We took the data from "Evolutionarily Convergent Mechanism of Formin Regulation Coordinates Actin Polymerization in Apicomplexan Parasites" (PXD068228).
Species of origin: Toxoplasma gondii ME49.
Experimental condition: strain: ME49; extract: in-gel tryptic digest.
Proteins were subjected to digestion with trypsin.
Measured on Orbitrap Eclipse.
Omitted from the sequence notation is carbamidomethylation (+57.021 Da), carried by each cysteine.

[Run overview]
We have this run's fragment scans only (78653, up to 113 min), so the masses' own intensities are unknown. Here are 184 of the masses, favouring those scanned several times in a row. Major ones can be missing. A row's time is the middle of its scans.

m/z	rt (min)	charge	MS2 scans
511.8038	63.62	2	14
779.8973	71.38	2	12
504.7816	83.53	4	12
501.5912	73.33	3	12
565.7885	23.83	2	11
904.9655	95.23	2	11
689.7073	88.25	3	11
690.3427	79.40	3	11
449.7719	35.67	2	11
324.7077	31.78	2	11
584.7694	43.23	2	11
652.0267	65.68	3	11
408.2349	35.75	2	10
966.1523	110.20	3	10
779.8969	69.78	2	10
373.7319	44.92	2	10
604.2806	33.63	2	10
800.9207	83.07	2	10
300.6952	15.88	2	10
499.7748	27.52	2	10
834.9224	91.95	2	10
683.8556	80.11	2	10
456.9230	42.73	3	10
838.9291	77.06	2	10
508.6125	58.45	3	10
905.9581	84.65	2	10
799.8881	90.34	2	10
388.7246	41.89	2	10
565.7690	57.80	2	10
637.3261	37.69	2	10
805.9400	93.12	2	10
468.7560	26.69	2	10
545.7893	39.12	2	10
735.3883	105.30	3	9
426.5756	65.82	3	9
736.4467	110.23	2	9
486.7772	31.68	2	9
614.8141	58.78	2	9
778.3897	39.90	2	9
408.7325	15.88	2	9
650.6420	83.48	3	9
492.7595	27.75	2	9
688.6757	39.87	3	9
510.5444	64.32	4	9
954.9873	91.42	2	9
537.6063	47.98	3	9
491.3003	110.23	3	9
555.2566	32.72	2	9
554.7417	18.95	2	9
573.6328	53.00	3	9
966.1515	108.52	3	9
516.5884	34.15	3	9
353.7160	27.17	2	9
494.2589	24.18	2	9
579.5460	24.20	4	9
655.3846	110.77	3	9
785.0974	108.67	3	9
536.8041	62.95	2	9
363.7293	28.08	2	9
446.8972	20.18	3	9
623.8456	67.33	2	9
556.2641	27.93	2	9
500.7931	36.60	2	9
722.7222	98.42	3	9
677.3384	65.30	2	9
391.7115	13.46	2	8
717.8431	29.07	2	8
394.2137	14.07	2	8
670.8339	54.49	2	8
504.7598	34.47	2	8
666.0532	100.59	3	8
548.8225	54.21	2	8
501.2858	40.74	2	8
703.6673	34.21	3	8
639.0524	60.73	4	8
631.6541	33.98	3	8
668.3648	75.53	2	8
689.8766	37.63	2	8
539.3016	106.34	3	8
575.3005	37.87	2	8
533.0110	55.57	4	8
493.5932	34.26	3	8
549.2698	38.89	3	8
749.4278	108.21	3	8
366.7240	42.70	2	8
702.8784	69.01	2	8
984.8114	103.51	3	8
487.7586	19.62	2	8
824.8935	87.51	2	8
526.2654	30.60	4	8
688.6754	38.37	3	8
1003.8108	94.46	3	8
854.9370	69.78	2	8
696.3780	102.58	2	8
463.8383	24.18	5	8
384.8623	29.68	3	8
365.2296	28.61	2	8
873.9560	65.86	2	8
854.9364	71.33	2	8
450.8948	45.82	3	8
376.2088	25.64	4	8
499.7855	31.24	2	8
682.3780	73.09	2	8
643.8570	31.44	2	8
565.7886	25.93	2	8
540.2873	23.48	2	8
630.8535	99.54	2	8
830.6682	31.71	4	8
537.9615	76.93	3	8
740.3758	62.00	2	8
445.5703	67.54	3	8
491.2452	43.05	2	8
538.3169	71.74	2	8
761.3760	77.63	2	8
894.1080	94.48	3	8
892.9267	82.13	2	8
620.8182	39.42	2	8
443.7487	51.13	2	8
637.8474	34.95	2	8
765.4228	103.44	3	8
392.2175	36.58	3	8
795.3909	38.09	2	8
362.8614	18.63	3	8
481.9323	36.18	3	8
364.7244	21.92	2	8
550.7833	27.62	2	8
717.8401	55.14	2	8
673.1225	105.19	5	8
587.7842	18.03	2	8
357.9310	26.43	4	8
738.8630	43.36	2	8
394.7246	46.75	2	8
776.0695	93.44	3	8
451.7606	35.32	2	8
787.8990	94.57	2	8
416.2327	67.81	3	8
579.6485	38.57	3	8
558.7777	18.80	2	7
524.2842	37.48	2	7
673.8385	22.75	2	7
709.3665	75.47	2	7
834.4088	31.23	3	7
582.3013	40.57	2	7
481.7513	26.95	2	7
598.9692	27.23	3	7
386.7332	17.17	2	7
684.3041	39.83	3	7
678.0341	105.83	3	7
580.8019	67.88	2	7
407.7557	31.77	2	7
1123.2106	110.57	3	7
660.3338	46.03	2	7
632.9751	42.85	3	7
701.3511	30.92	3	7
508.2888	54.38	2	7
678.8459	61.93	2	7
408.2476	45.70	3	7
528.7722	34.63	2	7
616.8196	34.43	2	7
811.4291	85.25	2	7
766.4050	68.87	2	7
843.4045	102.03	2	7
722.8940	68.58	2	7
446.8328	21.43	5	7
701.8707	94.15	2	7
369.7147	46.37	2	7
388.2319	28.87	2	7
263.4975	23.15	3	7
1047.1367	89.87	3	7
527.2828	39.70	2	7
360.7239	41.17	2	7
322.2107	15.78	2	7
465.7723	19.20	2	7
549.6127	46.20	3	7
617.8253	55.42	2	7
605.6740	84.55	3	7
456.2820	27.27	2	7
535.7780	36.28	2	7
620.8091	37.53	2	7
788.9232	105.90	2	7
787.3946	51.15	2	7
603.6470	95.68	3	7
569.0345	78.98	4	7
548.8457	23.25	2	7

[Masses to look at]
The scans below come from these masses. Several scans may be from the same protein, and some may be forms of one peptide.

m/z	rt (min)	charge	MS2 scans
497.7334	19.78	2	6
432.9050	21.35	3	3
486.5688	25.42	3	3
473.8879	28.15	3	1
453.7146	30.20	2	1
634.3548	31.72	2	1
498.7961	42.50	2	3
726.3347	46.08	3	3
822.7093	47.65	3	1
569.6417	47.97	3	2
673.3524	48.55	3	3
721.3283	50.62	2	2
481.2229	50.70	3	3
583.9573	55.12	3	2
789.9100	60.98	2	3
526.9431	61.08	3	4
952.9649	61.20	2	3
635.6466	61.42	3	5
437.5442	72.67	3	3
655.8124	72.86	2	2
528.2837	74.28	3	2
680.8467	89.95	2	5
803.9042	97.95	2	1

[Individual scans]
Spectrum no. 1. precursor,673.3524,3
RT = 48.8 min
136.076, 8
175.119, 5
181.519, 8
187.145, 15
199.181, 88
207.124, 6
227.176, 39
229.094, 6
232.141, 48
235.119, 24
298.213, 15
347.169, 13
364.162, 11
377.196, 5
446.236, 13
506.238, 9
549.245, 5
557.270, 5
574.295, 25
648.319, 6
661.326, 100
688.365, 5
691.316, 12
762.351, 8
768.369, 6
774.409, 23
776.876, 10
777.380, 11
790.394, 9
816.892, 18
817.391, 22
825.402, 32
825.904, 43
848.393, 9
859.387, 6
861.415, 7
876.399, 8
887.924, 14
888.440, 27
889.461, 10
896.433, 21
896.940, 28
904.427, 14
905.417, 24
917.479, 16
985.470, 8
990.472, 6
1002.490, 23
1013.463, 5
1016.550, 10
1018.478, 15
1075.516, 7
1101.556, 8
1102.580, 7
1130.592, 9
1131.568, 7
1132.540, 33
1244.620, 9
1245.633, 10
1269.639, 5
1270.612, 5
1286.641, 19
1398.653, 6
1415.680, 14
Assigned peaks: 175.119 y1 | 232.141 y2 | 347.169 y3 | 446.236 y4 | 574.295 y5 | 661.326 y6 | 774.409 y7 | 888.440 y8 | 1002.490 y9 | 1101.556 y10 | 1286.641 y12 | 1415.680 y13 | 776.876 y14++ | 825.402 y15++ | 896.433 y17++ | 227.176 b2 | 298.213 b3 | 917.479 b9 | 1016.550 b10 | 1130.592 b11 | 1244.620 b12 | 557.270 y5-NH3 | 985.470 y9-NH3 | 1269.639 y12-NH3 | 1398.653 y13-NH3 | 768.369 y14-NH3++ | 816.892 y15-NH3++ | 887.924 y17-NH3++ | 199.181 a2 | 207.124 internal PH-CO | 229.094 internal NN | 235.119 internal PH | 364.162 internal PHE | 549.245 internal PHEGQ | 777.380 y14++ 13C | 817.391 y15-NH3++ 13C | 825.904 y15++ 13C | 896.940 y17++ 13C | 1245.633 b12 13C
Leading candidate: LIAAPHEGQVNNLSQVDGR (99%)
Looks chimeric with: TLGGLGCSVETPR, charge 2, m/z 673.84; its peaks: 688.365 y6 | 848.393 y7 | 905.417 y8 | 1075.516 y10 | 1132.540 y11

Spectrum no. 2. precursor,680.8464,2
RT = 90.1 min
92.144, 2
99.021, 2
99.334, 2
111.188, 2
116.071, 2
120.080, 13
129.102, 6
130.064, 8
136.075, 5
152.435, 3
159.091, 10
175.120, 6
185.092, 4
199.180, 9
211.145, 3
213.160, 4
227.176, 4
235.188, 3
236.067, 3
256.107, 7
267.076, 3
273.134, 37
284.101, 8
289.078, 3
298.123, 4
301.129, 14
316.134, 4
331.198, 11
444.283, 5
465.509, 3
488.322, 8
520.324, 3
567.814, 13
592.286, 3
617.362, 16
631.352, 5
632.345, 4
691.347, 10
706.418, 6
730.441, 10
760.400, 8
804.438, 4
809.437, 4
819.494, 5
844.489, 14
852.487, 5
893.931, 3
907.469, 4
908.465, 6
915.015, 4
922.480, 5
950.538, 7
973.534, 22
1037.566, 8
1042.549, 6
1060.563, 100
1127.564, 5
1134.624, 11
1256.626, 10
Assigned peaks: 175.120 y1 | 488.322 y4 | 617.362 y5 | 730.441 y6 | 844.489 y7 | 973.534 y8 | 1060.563 y9 | 301.129 b2 | 1042.549 y9-H2O | 284.101 b2-NH3 | 273.134 a2 | 159.091 Imm-W
Leading candidate: NWSENIESLLR (99%)
Looks chimeric with: LLPSMLYVIPSK, charge 2, m/z 680.90; its peaks: 227.176 b2 | 331.198 y3 | 444.283 y4 | 706.418 y6 | 819.494 y7 | 950.538 y8 | 1037.566 y9 | 1134.624 y10

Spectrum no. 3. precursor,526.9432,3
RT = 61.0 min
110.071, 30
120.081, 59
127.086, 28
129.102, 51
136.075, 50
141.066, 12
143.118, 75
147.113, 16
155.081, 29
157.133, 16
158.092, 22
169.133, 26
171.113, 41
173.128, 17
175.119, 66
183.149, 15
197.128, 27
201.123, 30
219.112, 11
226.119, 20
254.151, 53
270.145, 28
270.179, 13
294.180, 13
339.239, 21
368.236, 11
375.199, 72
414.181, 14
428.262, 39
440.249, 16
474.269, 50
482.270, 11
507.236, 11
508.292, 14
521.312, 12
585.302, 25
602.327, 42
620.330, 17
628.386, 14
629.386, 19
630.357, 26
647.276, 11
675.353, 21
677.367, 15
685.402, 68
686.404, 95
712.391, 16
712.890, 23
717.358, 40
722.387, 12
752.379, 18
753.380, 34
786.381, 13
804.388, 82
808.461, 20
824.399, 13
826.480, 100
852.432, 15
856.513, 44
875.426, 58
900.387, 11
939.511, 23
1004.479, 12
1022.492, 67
Assigned peaks: 175.119 y1 | 375.199 y3 | 474.269 y4 | 602.327 y5 | 717.358 y6 | 804.388 y7 | 875.426 y8 | 1022.492 y9 | 171.113 b2 | 270.179 b3 | 158.092 y1-NH3 | 585.302 y5-NH3 | 786.381 y7-H2O | 1004.479 y9-H2O | 440.249 b5-H2O | 143.118 a2 | 120.081 Imm-F
Leading candidate: AVVSTVFASDQVAER (99%)

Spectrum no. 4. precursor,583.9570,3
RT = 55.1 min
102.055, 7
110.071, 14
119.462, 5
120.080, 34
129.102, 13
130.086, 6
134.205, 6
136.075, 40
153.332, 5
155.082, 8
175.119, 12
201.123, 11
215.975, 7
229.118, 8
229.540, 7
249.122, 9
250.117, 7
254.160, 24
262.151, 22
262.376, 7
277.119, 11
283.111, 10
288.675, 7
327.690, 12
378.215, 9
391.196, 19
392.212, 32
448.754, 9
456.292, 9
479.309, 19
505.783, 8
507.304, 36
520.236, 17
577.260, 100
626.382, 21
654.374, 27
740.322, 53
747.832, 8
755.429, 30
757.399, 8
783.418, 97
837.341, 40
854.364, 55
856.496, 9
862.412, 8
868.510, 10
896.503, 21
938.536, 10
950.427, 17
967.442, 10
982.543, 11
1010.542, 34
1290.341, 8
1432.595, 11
Assigned peaks: 175.119 y1 | 262.151 y2 | 391.196 y3 | 520.236 y4 | 577.260 y5 | 740.322 y6 | 854.364 y7 | 967.442 y8 | 254.160 b2 | 507.304 b5 | 654.374 b6 | 327.690 b6++ | 783.418 b7 | 392.212 b7++ | 896.503 b8 | 448.754 b8++ | 1010.542 b9 | 837.341 y7-NH3 | 950.427 y8-NH3 | 479.309 a5 | 626.382 a6 | 868.510 a8 | 982.543 a9 | 155.082 internal PG | 249.122 internal FE-CO | 277.119 internal FE | 102.055 Imm-E | 120.080 Imm-F | 136.075 Imm-Y
Leading candidate: PRPGVFELNYGEESR (99%)

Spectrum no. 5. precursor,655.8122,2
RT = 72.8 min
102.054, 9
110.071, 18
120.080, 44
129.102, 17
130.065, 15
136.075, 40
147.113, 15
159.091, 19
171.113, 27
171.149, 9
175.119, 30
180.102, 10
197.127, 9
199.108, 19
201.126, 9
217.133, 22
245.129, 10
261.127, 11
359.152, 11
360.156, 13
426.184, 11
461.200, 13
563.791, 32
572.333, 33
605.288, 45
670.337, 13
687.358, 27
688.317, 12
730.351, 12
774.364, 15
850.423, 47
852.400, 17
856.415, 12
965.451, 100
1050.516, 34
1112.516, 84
Assigned peaks: 175.119 y1 | 572.333 y4 | 687.358 y5 | 850.423 y6 | 965.451 y7 | 1112.516 y8 | 605.288 y9++ | 199.108 b2 | 461.200 b4 | 670.337 y5-NH3 | 171.113 a2 | 217.133 internal PF-CO | 245.129 internal PF | 360.156 internal PFD | 110.071 Imm-H | 120.080 Imm-F | 136.075 Imm-Y
Leading candidate: TPFDYDLFHR (99%)

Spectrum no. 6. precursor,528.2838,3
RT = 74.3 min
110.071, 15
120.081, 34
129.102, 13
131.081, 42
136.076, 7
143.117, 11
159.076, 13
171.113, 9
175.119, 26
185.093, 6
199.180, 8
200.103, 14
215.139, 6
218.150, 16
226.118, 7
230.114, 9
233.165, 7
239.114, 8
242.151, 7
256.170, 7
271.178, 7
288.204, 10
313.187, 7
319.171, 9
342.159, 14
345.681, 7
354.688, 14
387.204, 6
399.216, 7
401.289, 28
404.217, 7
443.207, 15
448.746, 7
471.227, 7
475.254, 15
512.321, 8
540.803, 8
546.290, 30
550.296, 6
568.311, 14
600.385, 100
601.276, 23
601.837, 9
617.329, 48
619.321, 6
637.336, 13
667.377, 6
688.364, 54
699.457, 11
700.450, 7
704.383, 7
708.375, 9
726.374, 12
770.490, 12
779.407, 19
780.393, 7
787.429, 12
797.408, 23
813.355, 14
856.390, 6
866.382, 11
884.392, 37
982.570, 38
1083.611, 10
Assigned peaks: 175.119 y1 | 288.204 y2 | 401.289 y3 | 600.385 y5 | 699.457 y6 | 770.490 y7 | 982.570 y9 | 1083.611 y10 | 159.076 b2 | 601.276 b6 | 813.355 b8 | 884.392 b9 | 271.178 y2-NH3 | 512.321 y4-NH3 | 601.837 y11-H2O++ | 866.382 b9-H2O | 131.081 a2 | 143.117 internal AV-CO | 171.113 internal AV | 200.103 internal AQ | 239.114 internal HT | 242.151 internal QL | 313.187 internal AQL | 342.159 internal FGH | 443.207 internal FGHT | 110.071 Imm-H | 120.081 Imm-F
Leading candidate: SAFGHTPDAVAQLLR (99%)
Looks chimeric with: QTPAGLSAAVAAAAADAK, charge 3, m/z 528.62; its peaks: 218.150 y2 | 230.114 b2 | 404.217 y4 | 475.254 y5 | 546.290 y6 | 568.311 b6 | 617.329 y7 | 688.364 y8 | 787.429 y9

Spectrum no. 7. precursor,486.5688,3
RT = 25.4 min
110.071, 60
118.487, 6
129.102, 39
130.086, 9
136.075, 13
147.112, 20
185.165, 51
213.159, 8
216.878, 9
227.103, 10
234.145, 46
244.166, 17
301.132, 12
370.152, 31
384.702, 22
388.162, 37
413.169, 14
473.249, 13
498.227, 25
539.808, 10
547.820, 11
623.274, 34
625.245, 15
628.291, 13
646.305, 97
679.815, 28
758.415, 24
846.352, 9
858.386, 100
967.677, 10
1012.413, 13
Assigned peaks: 147.112 y1 | 234.145 y2 | 646.305 y6 | 858.386 y8 | 498.227 y9++ | 623.274 y11++ | 679.815 y12++ | 213.159 b2 | 129.102 y1-H2O | 130.086 y1-NH3 | 628.291 y6-H2O | 185.165 a2 | 227.103 internal PE | 301.132 internal YH | 370.152 internal SYH-H2O | 388.162 internal SYH | 413.169 internal DPEA | 625.245 internal PDPEAD | 110.071 Imm-H | 136.075 Imm-Y
Leading candidate: VLSYHPDPEADSK (99%)

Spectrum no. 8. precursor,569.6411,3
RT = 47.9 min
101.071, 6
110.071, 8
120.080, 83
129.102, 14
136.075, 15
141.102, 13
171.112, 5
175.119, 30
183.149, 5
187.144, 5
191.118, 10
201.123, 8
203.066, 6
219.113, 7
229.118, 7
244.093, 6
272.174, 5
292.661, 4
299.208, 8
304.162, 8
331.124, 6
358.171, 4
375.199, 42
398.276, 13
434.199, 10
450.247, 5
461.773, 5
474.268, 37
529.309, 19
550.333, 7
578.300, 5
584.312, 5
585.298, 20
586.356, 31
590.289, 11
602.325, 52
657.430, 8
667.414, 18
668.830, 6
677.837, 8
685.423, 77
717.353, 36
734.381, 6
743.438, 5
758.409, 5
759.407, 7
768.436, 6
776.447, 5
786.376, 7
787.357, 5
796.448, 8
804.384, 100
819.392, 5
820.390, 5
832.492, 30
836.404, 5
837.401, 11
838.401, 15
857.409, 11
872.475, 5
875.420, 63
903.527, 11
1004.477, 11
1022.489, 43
Compared with scan 3, the neutral mass is about 128.09 Da heavier. Shared peaks include that scan's y1, y3, y4, y5, y6, y7, y8 and y9. Shifted by that mass: scan 3's b2 to 299.208 (b3 here), b3 to 398.276 (b4 here).
Assigned peaks: 175.119 y1 | 304.162 y2 | 375.199 y3 | 474.268 y4 | 602.325 y5 | 717.353 y6 | 804.384 y7 | 875.420 y8 | 1022.489 y9 | 299.208 b3 | 398.276 b4 | 586.356 b6 | 685.423 b7 | 832.492 b8 | 903.527 b9 | 358.171 y3-NH3 | 584.312 y5-H2O | 585.298 y5-NH3 | 292.661 y5-H2O++ | 786.376 y7-H2O | 787.357 y7-NH3 | 857.409 y8-H2O | 1004.477 y9-H2O | 141.102 b3-H2O++ | 667.414 b7-H2O | 657.430 a7 | 171.112 internal AV | 191.118 internal FA-CO | 201.123 internal TV | 203.066 internal SD | 219.113 internal FA | 244.093 internal DQ | 331.124 internal SDQ | 101.071 Imm-Q | 120.080 Imm-F
Leading candidate: KAVVSTVFASDQVAER (99%)

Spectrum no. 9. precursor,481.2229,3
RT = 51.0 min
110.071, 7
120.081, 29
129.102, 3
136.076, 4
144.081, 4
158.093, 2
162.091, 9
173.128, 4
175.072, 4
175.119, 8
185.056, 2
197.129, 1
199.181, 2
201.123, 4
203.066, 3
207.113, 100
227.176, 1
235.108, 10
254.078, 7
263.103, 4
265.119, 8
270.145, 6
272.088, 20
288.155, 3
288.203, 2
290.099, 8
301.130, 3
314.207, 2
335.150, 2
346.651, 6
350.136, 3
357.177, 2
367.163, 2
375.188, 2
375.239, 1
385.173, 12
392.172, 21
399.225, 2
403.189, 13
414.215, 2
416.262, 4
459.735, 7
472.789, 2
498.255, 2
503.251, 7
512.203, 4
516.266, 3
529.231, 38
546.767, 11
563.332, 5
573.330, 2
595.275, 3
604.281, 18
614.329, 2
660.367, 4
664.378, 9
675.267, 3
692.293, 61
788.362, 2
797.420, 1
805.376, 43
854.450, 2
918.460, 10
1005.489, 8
Assigned peaks: 175.119 y1 | 335.150 y2 | 392.172 y3 | 529.231 y4 | 265.119 y4++ | 692.293 y5 | 346.651 y5++ | 805.376 y6 | 403.189 y6++ | 918.460 y7 | 459.735 y7++ | 1005.489 y8 | 503.251 y8++ | 546.767 y9++ | 604.281 y10++ | 235.108 b2 | 350.136 b3 | 158.093 y1-NH3 | 512.203 y4-NH3 | 675.267 y5-NH3 | 595.275 y10-H2O++ | 207.113 a2 | 173.128 internal SL-CO | 175.072 internal SS | 185.056 internal DS-H2O | 199.181 internal LL-CO | 201.123 internal SL | 203.066 internal DS | 227.176 internal LL | 263.103 internal FD | 270.145 internal SSL-H2O | 272.088 internal DSS-H2O | 288.155 internal SSL | 290.099 internal DSS | 301.130 internal YH | 314.207 internal SLL | 414.215 internal LYH | 110.071 Imm-H | 120.081 Imm-F | 136.076 Imm-Y
Leading candidate: SFDSSLLYHGCR (99%)

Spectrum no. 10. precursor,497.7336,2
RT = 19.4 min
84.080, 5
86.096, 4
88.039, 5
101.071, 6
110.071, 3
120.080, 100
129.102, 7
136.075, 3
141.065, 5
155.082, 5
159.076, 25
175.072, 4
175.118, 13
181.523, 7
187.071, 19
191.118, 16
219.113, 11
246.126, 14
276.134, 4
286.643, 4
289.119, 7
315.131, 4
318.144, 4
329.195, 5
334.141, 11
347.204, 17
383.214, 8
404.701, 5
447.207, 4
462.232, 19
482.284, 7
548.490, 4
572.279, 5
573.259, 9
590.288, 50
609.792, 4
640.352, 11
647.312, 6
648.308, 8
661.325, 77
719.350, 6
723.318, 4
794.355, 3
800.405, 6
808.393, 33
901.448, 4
Assigned peaks: 175.118 y1 | 347.204 y3 | 462.232 y4 | 590.288 y5 | 661.325 y6 | 808.393 y7 | 404.701 y7++ | 187.071 b2 | 334.141 b3 | 329.195 y3-H2O | 572.279 y5-H2O | 573.259 y5-NH3 | 286.643 y5-H2O++ | 88.039 a1 | 159.076 a2 | 191.118 internal AF-CO | 219.113 internal AF | 315.131 internal AQD | 101.071 Imm-Q | 120.080 Imm-F
Leading candidate: DAFAQDATR (99%)

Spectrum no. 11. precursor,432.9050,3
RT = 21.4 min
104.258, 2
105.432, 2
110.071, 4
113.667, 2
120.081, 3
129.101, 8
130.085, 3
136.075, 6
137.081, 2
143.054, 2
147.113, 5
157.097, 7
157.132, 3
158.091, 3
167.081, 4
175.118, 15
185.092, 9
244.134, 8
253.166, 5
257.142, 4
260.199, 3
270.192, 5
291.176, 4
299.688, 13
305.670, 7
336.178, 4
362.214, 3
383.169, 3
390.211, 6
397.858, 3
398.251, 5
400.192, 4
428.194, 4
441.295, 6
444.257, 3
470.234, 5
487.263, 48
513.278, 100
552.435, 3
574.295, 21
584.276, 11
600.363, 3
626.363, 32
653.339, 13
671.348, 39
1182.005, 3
Assigned peaks: 175.118 y1 | 390.211 y3 | 487.263 y4 | 244.134 y4++ | 574.295 y5 | 671.348 y6 | 336.178 y6++ | 270.192 b2 | 398.251 b3 | 513.278 b4 | 257.142 b4++ | 626.363 b5 | 362.214 b6++ | 158.091 y1-NH3 | 470.234 y4-NH3 | 653.339 y6-H2O | 253.166 b2-NH3 | 157.097 internal PS-CO | 167.081 internal PS-H2O | 185.092 internal PS | 400.192 internal RQD
Leading candidate: LRQDLPSPNTR (99%)

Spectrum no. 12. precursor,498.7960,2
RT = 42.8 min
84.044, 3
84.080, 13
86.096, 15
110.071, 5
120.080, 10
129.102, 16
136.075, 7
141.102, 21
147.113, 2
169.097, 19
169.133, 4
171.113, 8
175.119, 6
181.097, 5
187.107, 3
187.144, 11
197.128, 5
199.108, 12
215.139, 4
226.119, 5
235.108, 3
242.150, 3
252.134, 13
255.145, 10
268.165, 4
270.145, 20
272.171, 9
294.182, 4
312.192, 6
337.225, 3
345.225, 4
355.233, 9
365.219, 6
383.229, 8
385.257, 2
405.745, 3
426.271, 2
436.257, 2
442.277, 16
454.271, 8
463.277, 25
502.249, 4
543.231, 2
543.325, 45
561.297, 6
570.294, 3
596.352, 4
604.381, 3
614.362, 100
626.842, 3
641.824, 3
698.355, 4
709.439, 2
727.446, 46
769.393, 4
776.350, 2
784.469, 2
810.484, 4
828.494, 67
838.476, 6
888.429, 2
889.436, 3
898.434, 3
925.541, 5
Assigned peaks: 175.119 y1 | 272.171 y2 | 385.257 y3 | 442.277 y4 | 543.325 y5 | 614.362 y6 | 727.446 y7 | 828.494 y8 | 925.541 y9 | 463.277 y9++ | 169.097 b2 | 270.145 b3 | 383.229 b4 | 454.271 b5 | 255.145 y2-NH3 | 596.352 y6-H2O | 709.439 y7-H2O | 810.484 y8-H2O | 405.745 y8-H2O++ | 252.134 b3-H2O | 365.219 b4-H2O | 436.257 b5-H2O | 141.102 a2 | 242.150 a3 | 355.233 a4 | 426.271 a5 | 171.113 internal GI | 181.097 internal PT-H2O | 187.144 internal TI-CO | 197.128 internal TI-H2O | 199.108 internal PT | 215.139 internal TI | 268.165 internal GIP | 294.182 internal PTI-H2O | 312.192 internal PTI | 86.096 Imm-L/I
Leading candidate: APTIATGIPR (99%)

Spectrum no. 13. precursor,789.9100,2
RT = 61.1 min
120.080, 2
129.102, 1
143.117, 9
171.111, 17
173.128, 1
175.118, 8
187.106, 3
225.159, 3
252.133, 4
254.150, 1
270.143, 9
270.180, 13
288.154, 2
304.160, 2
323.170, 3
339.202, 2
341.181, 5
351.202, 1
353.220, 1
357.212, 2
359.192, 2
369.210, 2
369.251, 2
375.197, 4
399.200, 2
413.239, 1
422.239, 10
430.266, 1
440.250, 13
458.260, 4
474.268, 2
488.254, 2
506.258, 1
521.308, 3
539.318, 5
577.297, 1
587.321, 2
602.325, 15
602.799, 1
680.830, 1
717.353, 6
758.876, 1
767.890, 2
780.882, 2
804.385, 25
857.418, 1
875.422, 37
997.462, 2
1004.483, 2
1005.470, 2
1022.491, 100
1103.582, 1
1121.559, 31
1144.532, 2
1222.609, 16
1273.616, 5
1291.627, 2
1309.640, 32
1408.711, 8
Same neutral mass as scan 3, at another charge and at about the same time. Shared peaks include scan 3's y1, y3, y4, y5, y6, y7, y8 and y9.
Assigned peaks: 175.118 y1 | 304.160 y2 | 375.197 y3 | 474.268 y4 | 602.325 y5 | 717.353 y6 | 804.385 y7 | 875.422 y8 | 1022.491 y9 | 1121.559 y10 | 1222.609 y11 | 1309.640 y12 | 1408.711 y13 | 171.111 b2 | 270.180 b3 | 357.212 b4 | 458.260 b5 | 857.418 y8-H2O | 1004.483 y9-H2O | 1005.470 y9-NH3 | 602.799 y11-H2O++ | 1291.627 y12-H2O | 339.202 b4-H2O | 440.250 b5-H2O | 539.318 b6-H2O | 143.117 a2 | 430.266 a5 | 187.106 internal VS | 270.143 internal VST-H2O | 288.154 internal VST | 120.080 Imm-F
Leading candidate: AVVSTVFASDQVAER (99%)

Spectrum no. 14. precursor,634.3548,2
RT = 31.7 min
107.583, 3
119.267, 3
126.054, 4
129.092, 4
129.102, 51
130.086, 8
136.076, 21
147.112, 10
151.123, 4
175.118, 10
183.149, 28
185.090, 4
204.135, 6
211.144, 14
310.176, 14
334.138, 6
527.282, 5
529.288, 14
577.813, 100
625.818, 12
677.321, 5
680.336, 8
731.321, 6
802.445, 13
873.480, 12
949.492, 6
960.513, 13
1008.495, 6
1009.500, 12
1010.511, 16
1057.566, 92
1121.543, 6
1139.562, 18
Assigned peaks: 147.112 y1 | 204.135 y2 | 802.445 y9 | 873.480 y10 | 960.513 y11 | 1057.566 y12 | 529.288 y12++ | 577.813 y13++ | 211.144 b2 | 129.102 y1-H2O | 130.086 y1-NH3 | 183.149 a2
Leading candidate: LPPSAGASIQAAGK (99%)

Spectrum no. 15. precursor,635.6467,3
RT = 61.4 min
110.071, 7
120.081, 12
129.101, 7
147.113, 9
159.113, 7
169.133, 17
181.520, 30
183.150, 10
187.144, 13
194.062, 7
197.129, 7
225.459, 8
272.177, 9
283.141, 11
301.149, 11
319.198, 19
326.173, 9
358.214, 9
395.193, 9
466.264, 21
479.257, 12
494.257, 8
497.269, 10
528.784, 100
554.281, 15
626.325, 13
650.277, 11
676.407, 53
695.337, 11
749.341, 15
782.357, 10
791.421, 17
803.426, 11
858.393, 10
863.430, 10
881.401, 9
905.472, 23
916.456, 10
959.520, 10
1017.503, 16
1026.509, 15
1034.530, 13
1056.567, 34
Assigned peaks: 147.113 y1 | 319.198 y3 | 466.264 y4 | 676.407 y6 | 791.421 y7 | 905.472 y8 | 1034.530 y9 | 301.149 b3 | 497.269 b5 | 626.325 b6 | 129.101 y1-H2O | 1017.503 y9-NH3 | 283.141 b3-H2O | 479.257 b5-H2O | 695.337 b7-H2O | 782.357 b8-H2O | 326.173 internal PVE | 358.214 internal PIF | 120.081 Imm-F
Leading candidate: QATPVESSAENDPIFTAK (99%)

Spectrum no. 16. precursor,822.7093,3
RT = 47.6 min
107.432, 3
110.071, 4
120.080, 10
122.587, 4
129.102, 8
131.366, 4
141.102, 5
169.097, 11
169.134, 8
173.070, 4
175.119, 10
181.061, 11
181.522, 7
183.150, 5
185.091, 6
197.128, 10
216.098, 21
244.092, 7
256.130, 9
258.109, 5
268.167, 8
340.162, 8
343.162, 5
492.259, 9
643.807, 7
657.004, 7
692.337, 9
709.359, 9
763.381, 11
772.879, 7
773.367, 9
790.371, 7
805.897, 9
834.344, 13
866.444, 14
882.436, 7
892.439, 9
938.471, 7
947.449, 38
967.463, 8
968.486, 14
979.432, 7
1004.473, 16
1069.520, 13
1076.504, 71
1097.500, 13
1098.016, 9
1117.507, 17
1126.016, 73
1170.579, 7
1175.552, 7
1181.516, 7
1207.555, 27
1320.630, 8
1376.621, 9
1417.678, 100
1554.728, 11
Assigned peaks: 175.119 y1 | 492.259 y4 | 692.337 y6 | 763.381 y7 | 1076.504 y10 | 1207.555 y11 | 1320.630 y12 | 1417.678 y13 | 1554.728 y14 | 947.449 y17++ | 1004.473 y18++ | 1097.500 y20++ | 1126.016 y21++ | 216.098 b2 | 1117.507 y21-NH3++ | 185.091 internal PS | 244.092 internal EN | 340.162 internal NPQ | 110.071 Imm-H
Leading candidate: SQGGENPQNHPIMPSEAAEYGPR (99%)

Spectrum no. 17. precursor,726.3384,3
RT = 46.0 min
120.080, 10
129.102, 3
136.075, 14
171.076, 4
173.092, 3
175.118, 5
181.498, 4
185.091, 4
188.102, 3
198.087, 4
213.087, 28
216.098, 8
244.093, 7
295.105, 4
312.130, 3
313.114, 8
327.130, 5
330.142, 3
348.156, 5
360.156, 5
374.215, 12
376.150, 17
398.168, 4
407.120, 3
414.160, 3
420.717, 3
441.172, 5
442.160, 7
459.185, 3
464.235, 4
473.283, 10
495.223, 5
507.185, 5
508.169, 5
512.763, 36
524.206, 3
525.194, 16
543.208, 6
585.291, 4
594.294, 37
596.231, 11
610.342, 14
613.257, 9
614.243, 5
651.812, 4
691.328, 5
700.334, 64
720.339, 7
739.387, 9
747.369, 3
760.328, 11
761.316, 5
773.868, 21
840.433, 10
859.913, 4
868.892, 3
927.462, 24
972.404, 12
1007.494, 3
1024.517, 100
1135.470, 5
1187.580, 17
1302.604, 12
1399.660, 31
Assigned peaks: 175.118 y1 | 374.215 y3 | 473.283 y4 | 610.342 y5 | 739.387 y6 | 840.433 y7 | 420.717 y7++ | 927.462 y8 | 464.235 y8++ | 1024.517 y9 | 512.763 y9++ | 1187.580 y10 | 594.294 y10++ | 1302.604 y11 | 651.812 y11++ | 1399.660 y12 | 700.334 y12++ | 773.868 y13++ | 859.913 y15++ | 216.098 b2 | 330.142 b3 | 459.185 b4 | 1007.494 y9-NH3 | 585.291 y10-H2O++ | 691.328 y12-H2O++ | 198.087 b2-H2O | 312.130 b3-H2O | 313.114 b3-NH3 | 441.172 b4-H2O | 442.160 b4-NH3 | 543.208 b5-NH3 | 613.257 b6-H2O | 614.243 b6-NH3 | 760.328 b7-H2O | 761.316 b7-NH3 | 972.404 b9-H2O | 1135.470 b10-H2O | 188.102 a2 | 720.339 prec-H2O+++ | 173.092 internal TA | 185.091 internal PS | 213.087 internal PD | 244.093 internal NE | 348.156 internal YPS | 360.156 internal FPD | 376.150 internal PDY | 120.080 Imm-F | 136.075 Imm-Y
Leading candidate: QSNETAFPDYPSTEHVAQR (99%)

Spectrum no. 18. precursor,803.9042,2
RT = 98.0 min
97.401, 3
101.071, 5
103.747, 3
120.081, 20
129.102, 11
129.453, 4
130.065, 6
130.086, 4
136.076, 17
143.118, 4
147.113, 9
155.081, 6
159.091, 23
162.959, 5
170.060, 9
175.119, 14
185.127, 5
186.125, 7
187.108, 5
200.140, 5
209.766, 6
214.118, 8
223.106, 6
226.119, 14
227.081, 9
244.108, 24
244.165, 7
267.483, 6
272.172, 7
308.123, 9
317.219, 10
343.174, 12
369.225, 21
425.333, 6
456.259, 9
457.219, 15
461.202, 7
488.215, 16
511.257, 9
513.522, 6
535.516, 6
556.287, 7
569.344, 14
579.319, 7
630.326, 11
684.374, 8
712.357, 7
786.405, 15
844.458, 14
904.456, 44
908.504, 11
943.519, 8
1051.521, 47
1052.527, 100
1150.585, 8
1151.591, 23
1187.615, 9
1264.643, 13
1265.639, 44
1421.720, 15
Assigned peaks: 175.119 y1 | 272.172 y2 | 369.225 y3 | 456.259 y4 | 569.344 y5 | 684.374 y6 | 904.456 y8 | 1051.521 y9 | 1150.585 y10 | 1264.643 y11 | 244.108 b2 | 343.174 b3 | 457.219 b4 | 556.287 b5 | 120.081 Imm-F | 136.076 Imm-Y | 159.091 Imm-W
Leading candidate: WGVNVFGYDLSPPR (99%)

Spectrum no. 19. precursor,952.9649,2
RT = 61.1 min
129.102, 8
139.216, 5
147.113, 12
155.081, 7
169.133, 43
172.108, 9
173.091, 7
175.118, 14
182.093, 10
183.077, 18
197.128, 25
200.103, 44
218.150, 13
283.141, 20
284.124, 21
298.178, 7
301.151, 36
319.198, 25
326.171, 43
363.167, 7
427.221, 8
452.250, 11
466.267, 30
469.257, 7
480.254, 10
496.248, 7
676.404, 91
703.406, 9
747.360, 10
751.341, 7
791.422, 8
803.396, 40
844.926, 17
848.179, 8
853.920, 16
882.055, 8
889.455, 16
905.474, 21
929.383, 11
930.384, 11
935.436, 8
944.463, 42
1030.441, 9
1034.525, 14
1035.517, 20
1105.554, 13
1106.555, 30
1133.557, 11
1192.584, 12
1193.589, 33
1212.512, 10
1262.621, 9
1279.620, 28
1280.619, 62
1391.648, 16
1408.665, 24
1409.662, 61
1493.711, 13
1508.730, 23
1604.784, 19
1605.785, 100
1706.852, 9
The same neutral mass as scan 15, in a different charge state and at about the same time. The peaks in common include that scan's b3, y1, y3, y4, y6, y8 and y9.
Assigned peaks: 147.113 y1 | 218.150 y2 | 319.198 y3 | 466.267 y4 | 676.404 y6 | 905.474 y8 | 1034.525 y9 | 1105.554 y10 | 1192.584 y11 | 1279.620 y12 | 1408.665 y13 | 1604.784 y15 | 200.103 b2 | 301.151 b3 | 129.102 y1-H2O | 182.093 b2-H2O | 183.077 b2-NH3 | 283.141 b3-H2O | 284.124 b3-NH3 | 1212.512 b12-NH3 | 172.108 a2 | 155.081 internal AT-H2O | 169.133 internal PV-CO | 173.091 internal AT | 197.128 internal PV | 298.178 internal TPV | 326.171 internal PVE | 427.221 internal TPVE
Leading candidate: QATPVESSAENDPIFTAK (99%)

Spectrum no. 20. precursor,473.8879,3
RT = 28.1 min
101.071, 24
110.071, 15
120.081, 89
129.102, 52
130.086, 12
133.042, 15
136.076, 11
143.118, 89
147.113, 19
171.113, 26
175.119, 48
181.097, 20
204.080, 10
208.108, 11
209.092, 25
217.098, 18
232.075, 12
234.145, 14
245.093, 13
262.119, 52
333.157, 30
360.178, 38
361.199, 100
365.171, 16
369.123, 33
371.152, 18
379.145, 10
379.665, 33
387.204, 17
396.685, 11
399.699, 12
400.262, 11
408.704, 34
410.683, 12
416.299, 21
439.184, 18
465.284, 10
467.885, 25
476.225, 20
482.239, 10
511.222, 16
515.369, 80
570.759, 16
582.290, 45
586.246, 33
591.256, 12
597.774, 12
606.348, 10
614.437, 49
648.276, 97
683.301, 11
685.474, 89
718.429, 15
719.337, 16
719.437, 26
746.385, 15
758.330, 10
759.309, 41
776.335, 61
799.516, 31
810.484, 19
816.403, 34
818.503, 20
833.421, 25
Assigned peaks: 147.113 y1 | 234.145 y2 | 582.290 y6 | 360.178 y7++ | 816.403 y8 | 408.704 y8++ | 482.239 y9++ | 597.774 y11++ | 129.102 y1-H2O | 130.086 y1-NH3 | 399.699 y8-H2O++ | 208.108 b2-H2O | 209.092 b2-NH3 | 369.123 b3-NH3 | 586.246 b5-H2O | 683.301 b6-H2O | 410.683 b7-H2O++ | 511.222 b10-H2O++ | 101.071 a1 | 467.885 prec-H2O+++ | 379.145 internal CAF | 110.071 Imm-H | 120.081 Imm-F | 133.042 Imm-C(cam)
Leading candidate: QPCAFPHGSGFSK (99%)
Looks chimeric with: FNAVVLKR, charge 2, m/z 473.80; its peaks: 175.119 y1 | 262.119 b2 | 333.157 b3 | 416.299 y3 | 515.369 y4 | 614.437 y5 | 685.474 y6 | 799.516 y7

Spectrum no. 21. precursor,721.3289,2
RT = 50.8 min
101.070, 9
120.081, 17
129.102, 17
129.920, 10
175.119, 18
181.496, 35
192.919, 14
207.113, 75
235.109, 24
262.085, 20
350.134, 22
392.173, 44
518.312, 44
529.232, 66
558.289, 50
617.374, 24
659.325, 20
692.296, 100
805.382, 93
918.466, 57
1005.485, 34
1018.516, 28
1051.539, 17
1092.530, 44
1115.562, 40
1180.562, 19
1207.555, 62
The same neutral mass as scan 9, in a different charge state and at about the same time. Recurring here: scan 9's b3, y1, y3, y4, y5, y6, y7 and y8.
Assigned peaks: 175.119 y1 | 392.173 y3 | 529.232 y4 | 692.296 y5 | 805.382 y6 | 918.466 y7 | 1005.485 y8 | 1092.530 y9 | 1207.555 y10 | 235.109 b2 | 350.134 b3 | 207.113 a2 | 120.081 Imm-F
Leading candidate: SFDSSLLYHGCR (99%)

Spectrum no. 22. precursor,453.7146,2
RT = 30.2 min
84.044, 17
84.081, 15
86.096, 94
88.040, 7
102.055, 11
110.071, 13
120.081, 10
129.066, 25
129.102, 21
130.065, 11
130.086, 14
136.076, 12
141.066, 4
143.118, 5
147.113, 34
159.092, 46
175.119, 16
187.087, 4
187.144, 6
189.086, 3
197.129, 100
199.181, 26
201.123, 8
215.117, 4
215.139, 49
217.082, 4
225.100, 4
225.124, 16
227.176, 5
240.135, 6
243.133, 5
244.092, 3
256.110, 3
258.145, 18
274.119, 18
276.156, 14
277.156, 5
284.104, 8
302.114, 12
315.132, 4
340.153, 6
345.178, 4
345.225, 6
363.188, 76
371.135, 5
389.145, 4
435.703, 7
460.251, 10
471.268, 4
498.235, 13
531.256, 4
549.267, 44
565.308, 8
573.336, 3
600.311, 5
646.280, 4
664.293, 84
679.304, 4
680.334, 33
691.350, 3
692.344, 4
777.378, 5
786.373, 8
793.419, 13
Assigned peaks: 147.113 y1 | 276.156 y2 | 363.188 y3 | 549.267 y4 | 664.293 y5 | 777.378 y6 | 243.133 b2 | 129.102 y1-H2O | 130.086 y1-NH3 | 258.145 y2-H2O | 345.178 y3-H2O | 531.256 y4-H2O | 646.280 y5-H2O | 225.124 b2-H2O | 340.153 b3-H2O | 102.055 a1 | 215.139 a2 | 189.086 internal SE-CO | 217.082 internal SE | 256.110 internal WS-H2O | 274.119 internal WS | 302.114 internal DW | 371.135 internal DWS-H2O | 389.145 internal DWS | 84.044 Imm-E-H2O | 84.081 Imm-K-NH3 | 86.096 Imm-L/I | 88.040 Imm-D | 159.092 Imm-W
Leading candidate: EIDWSEK (99%)

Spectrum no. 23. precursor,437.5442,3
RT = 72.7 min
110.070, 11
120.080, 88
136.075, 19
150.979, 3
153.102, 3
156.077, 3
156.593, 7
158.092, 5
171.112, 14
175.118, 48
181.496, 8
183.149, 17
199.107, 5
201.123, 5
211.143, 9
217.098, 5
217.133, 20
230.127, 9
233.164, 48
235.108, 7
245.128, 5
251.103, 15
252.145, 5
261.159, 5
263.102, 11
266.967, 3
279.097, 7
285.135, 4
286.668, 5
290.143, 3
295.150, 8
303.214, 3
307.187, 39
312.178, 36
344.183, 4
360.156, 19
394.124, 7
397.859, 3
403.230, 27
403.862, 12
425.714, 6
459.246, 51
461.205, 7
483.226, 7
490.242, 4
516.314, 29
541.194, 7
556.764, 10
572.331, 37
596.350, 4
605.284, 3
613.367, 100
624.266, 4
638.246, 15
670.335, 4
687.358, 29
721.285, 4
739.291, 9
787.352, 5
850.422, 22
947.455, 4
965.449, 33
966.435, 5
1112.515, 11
Same neutral mass as scan 5, at another charge and at about the same time. Recurring here: scan 5's b4, y1, y4, y5, y6, y7, y8 and y9++.
Assigned peaks: 175.118 y1 | 312.178 y2 | 156.593 y2++ | 459.246 y3 | 230.127 y3++ | 572.331 y4 | 286.668 y4++ | 687.358 y5 | 344.183 y5++ | 850.422 y6 | 425.714 y6++ | 965.449 y7 | 483.226 y7++ | 1112.515 y8 | 556.764 y8++ | 605.284 y9++ | 403.862 y9+++ | 199.107 b2 | 461.205 b4 | 624.266 b5 | 739.291 b6 | 158.092 y1-NH3 | 295.150 y2-NH3 | 670.335 y5-NH3 | 721.285 b6-H2O | 171.112 a2 | 217.133 internal PF-CO | 233.164 internal LF-CO | 235.108 internal FD-CO | 245.128 internal PF | 251.103 internal DY-CO | 261.159 internal LF | 263.102 internal FD | 279.097 internal DY | 285.135 internal FH | 360.156 internal PFD | 394.124 internal DYD | 541.194 internal FDYD | 638.246 internal PFDYD | 110.070 Imm-H | 120.080 Imm-F | 136.075 Imm-Y
Leading candidate: TPFDYDLFHR (99%)

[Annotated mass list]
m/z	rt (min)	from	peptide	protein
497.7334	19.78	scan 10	DAFAQDATR	Uncharacterized protein (S8EZW4)
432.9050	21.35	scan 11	LRQDLPSPNTR	Uncharacterized protein (S8EZW4)
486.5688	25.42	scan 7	VLSYHPDPEADSK	Uncharacterized protein (S8EZW4)
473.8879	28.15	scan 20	QPCAFPHGSGFSK	Uncharacterized protein (S8EZW4)
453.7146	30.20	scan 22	EIDWSEK	Uncharacterized protein (S8EZW4)
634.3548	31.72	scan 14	LPPSAGASIQAAGK	Uncharacterized protein (S8EZW4)
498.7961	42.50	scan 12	APTIATGIPR	Uncharacterized protein (S8EZW4)
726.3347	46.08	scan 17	QSNETAFPDYPSTEHVAQR	Uncharacterized protein (S8EZW4)
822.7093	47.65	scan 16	SQGGENPQNHPIMPSEAAEYGPR	Uncharacterized protein (S8EZW4)
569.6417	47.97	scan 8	KAVVSTVFASDQVAER	Uncharacterized protein (S8EZW4)
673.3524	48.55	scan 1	LIAAPHEGQVNNLSQVDGR	Uncharacterized protein (S8EZW4)
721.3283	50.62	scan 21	SFDSSLLYHGCR	Uncharacterized protein (S8EZW4)
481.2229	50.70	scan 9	SFDSSLLYHGCR	Uncharacterized protein (S8EZW4)
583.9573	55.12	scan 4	PRPGVFELNYGEESR	Uncharacterized protein (S8EZW4)
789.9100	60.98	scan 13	AVVSTVFASDQVAER	Uncharacterized protein (S8EZW4)
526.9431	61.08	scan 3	AVVSTVFASDQVAER	Uncharacterized protein (S8EZW4)
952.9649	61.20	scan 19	QATPVESSAENDPIFTAK	Uncharacterized protein (S8EZW4)
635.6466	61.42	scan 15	QATPVESSAENDPIFTAK	Uncharacterized protein (S8EZW4)
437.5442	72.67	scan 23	TPFDYDLFHR	Uncharacterized protein (S8EZW4)
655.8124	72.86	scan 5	TPFDYDLFHR	Uncharacterized protein (S8EZW4)
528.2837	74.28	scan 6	SAFGHTPDAVAQLLR	Uncharacterized protein (S8EZW4)
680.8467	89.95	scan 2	NWSENIESLLR	Uncharacterized protein (S8EZW4)
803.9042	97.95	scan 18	WGVNVFGYDLSPPR	Uncharacterized protein (S8EZW4)

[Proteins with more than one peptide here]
- Scans 1, 2, 3, 4, 5, 6, 7, 8, 9, 10, 11, 12, 13, 14, 15, 16, 17, 18, 19, 20, 21, 22 and 23: 19 peptides of Uncharacterized protein (TGME49_235380, S8EZW4). These scans cover residues 2-16, 49-80, 122-144, 151-169, 190-199, 207-215, 230-239, 242-262, 267-293, 307-335, 340-351, 357-371, 402-414 and 437-450 of its 583 residues.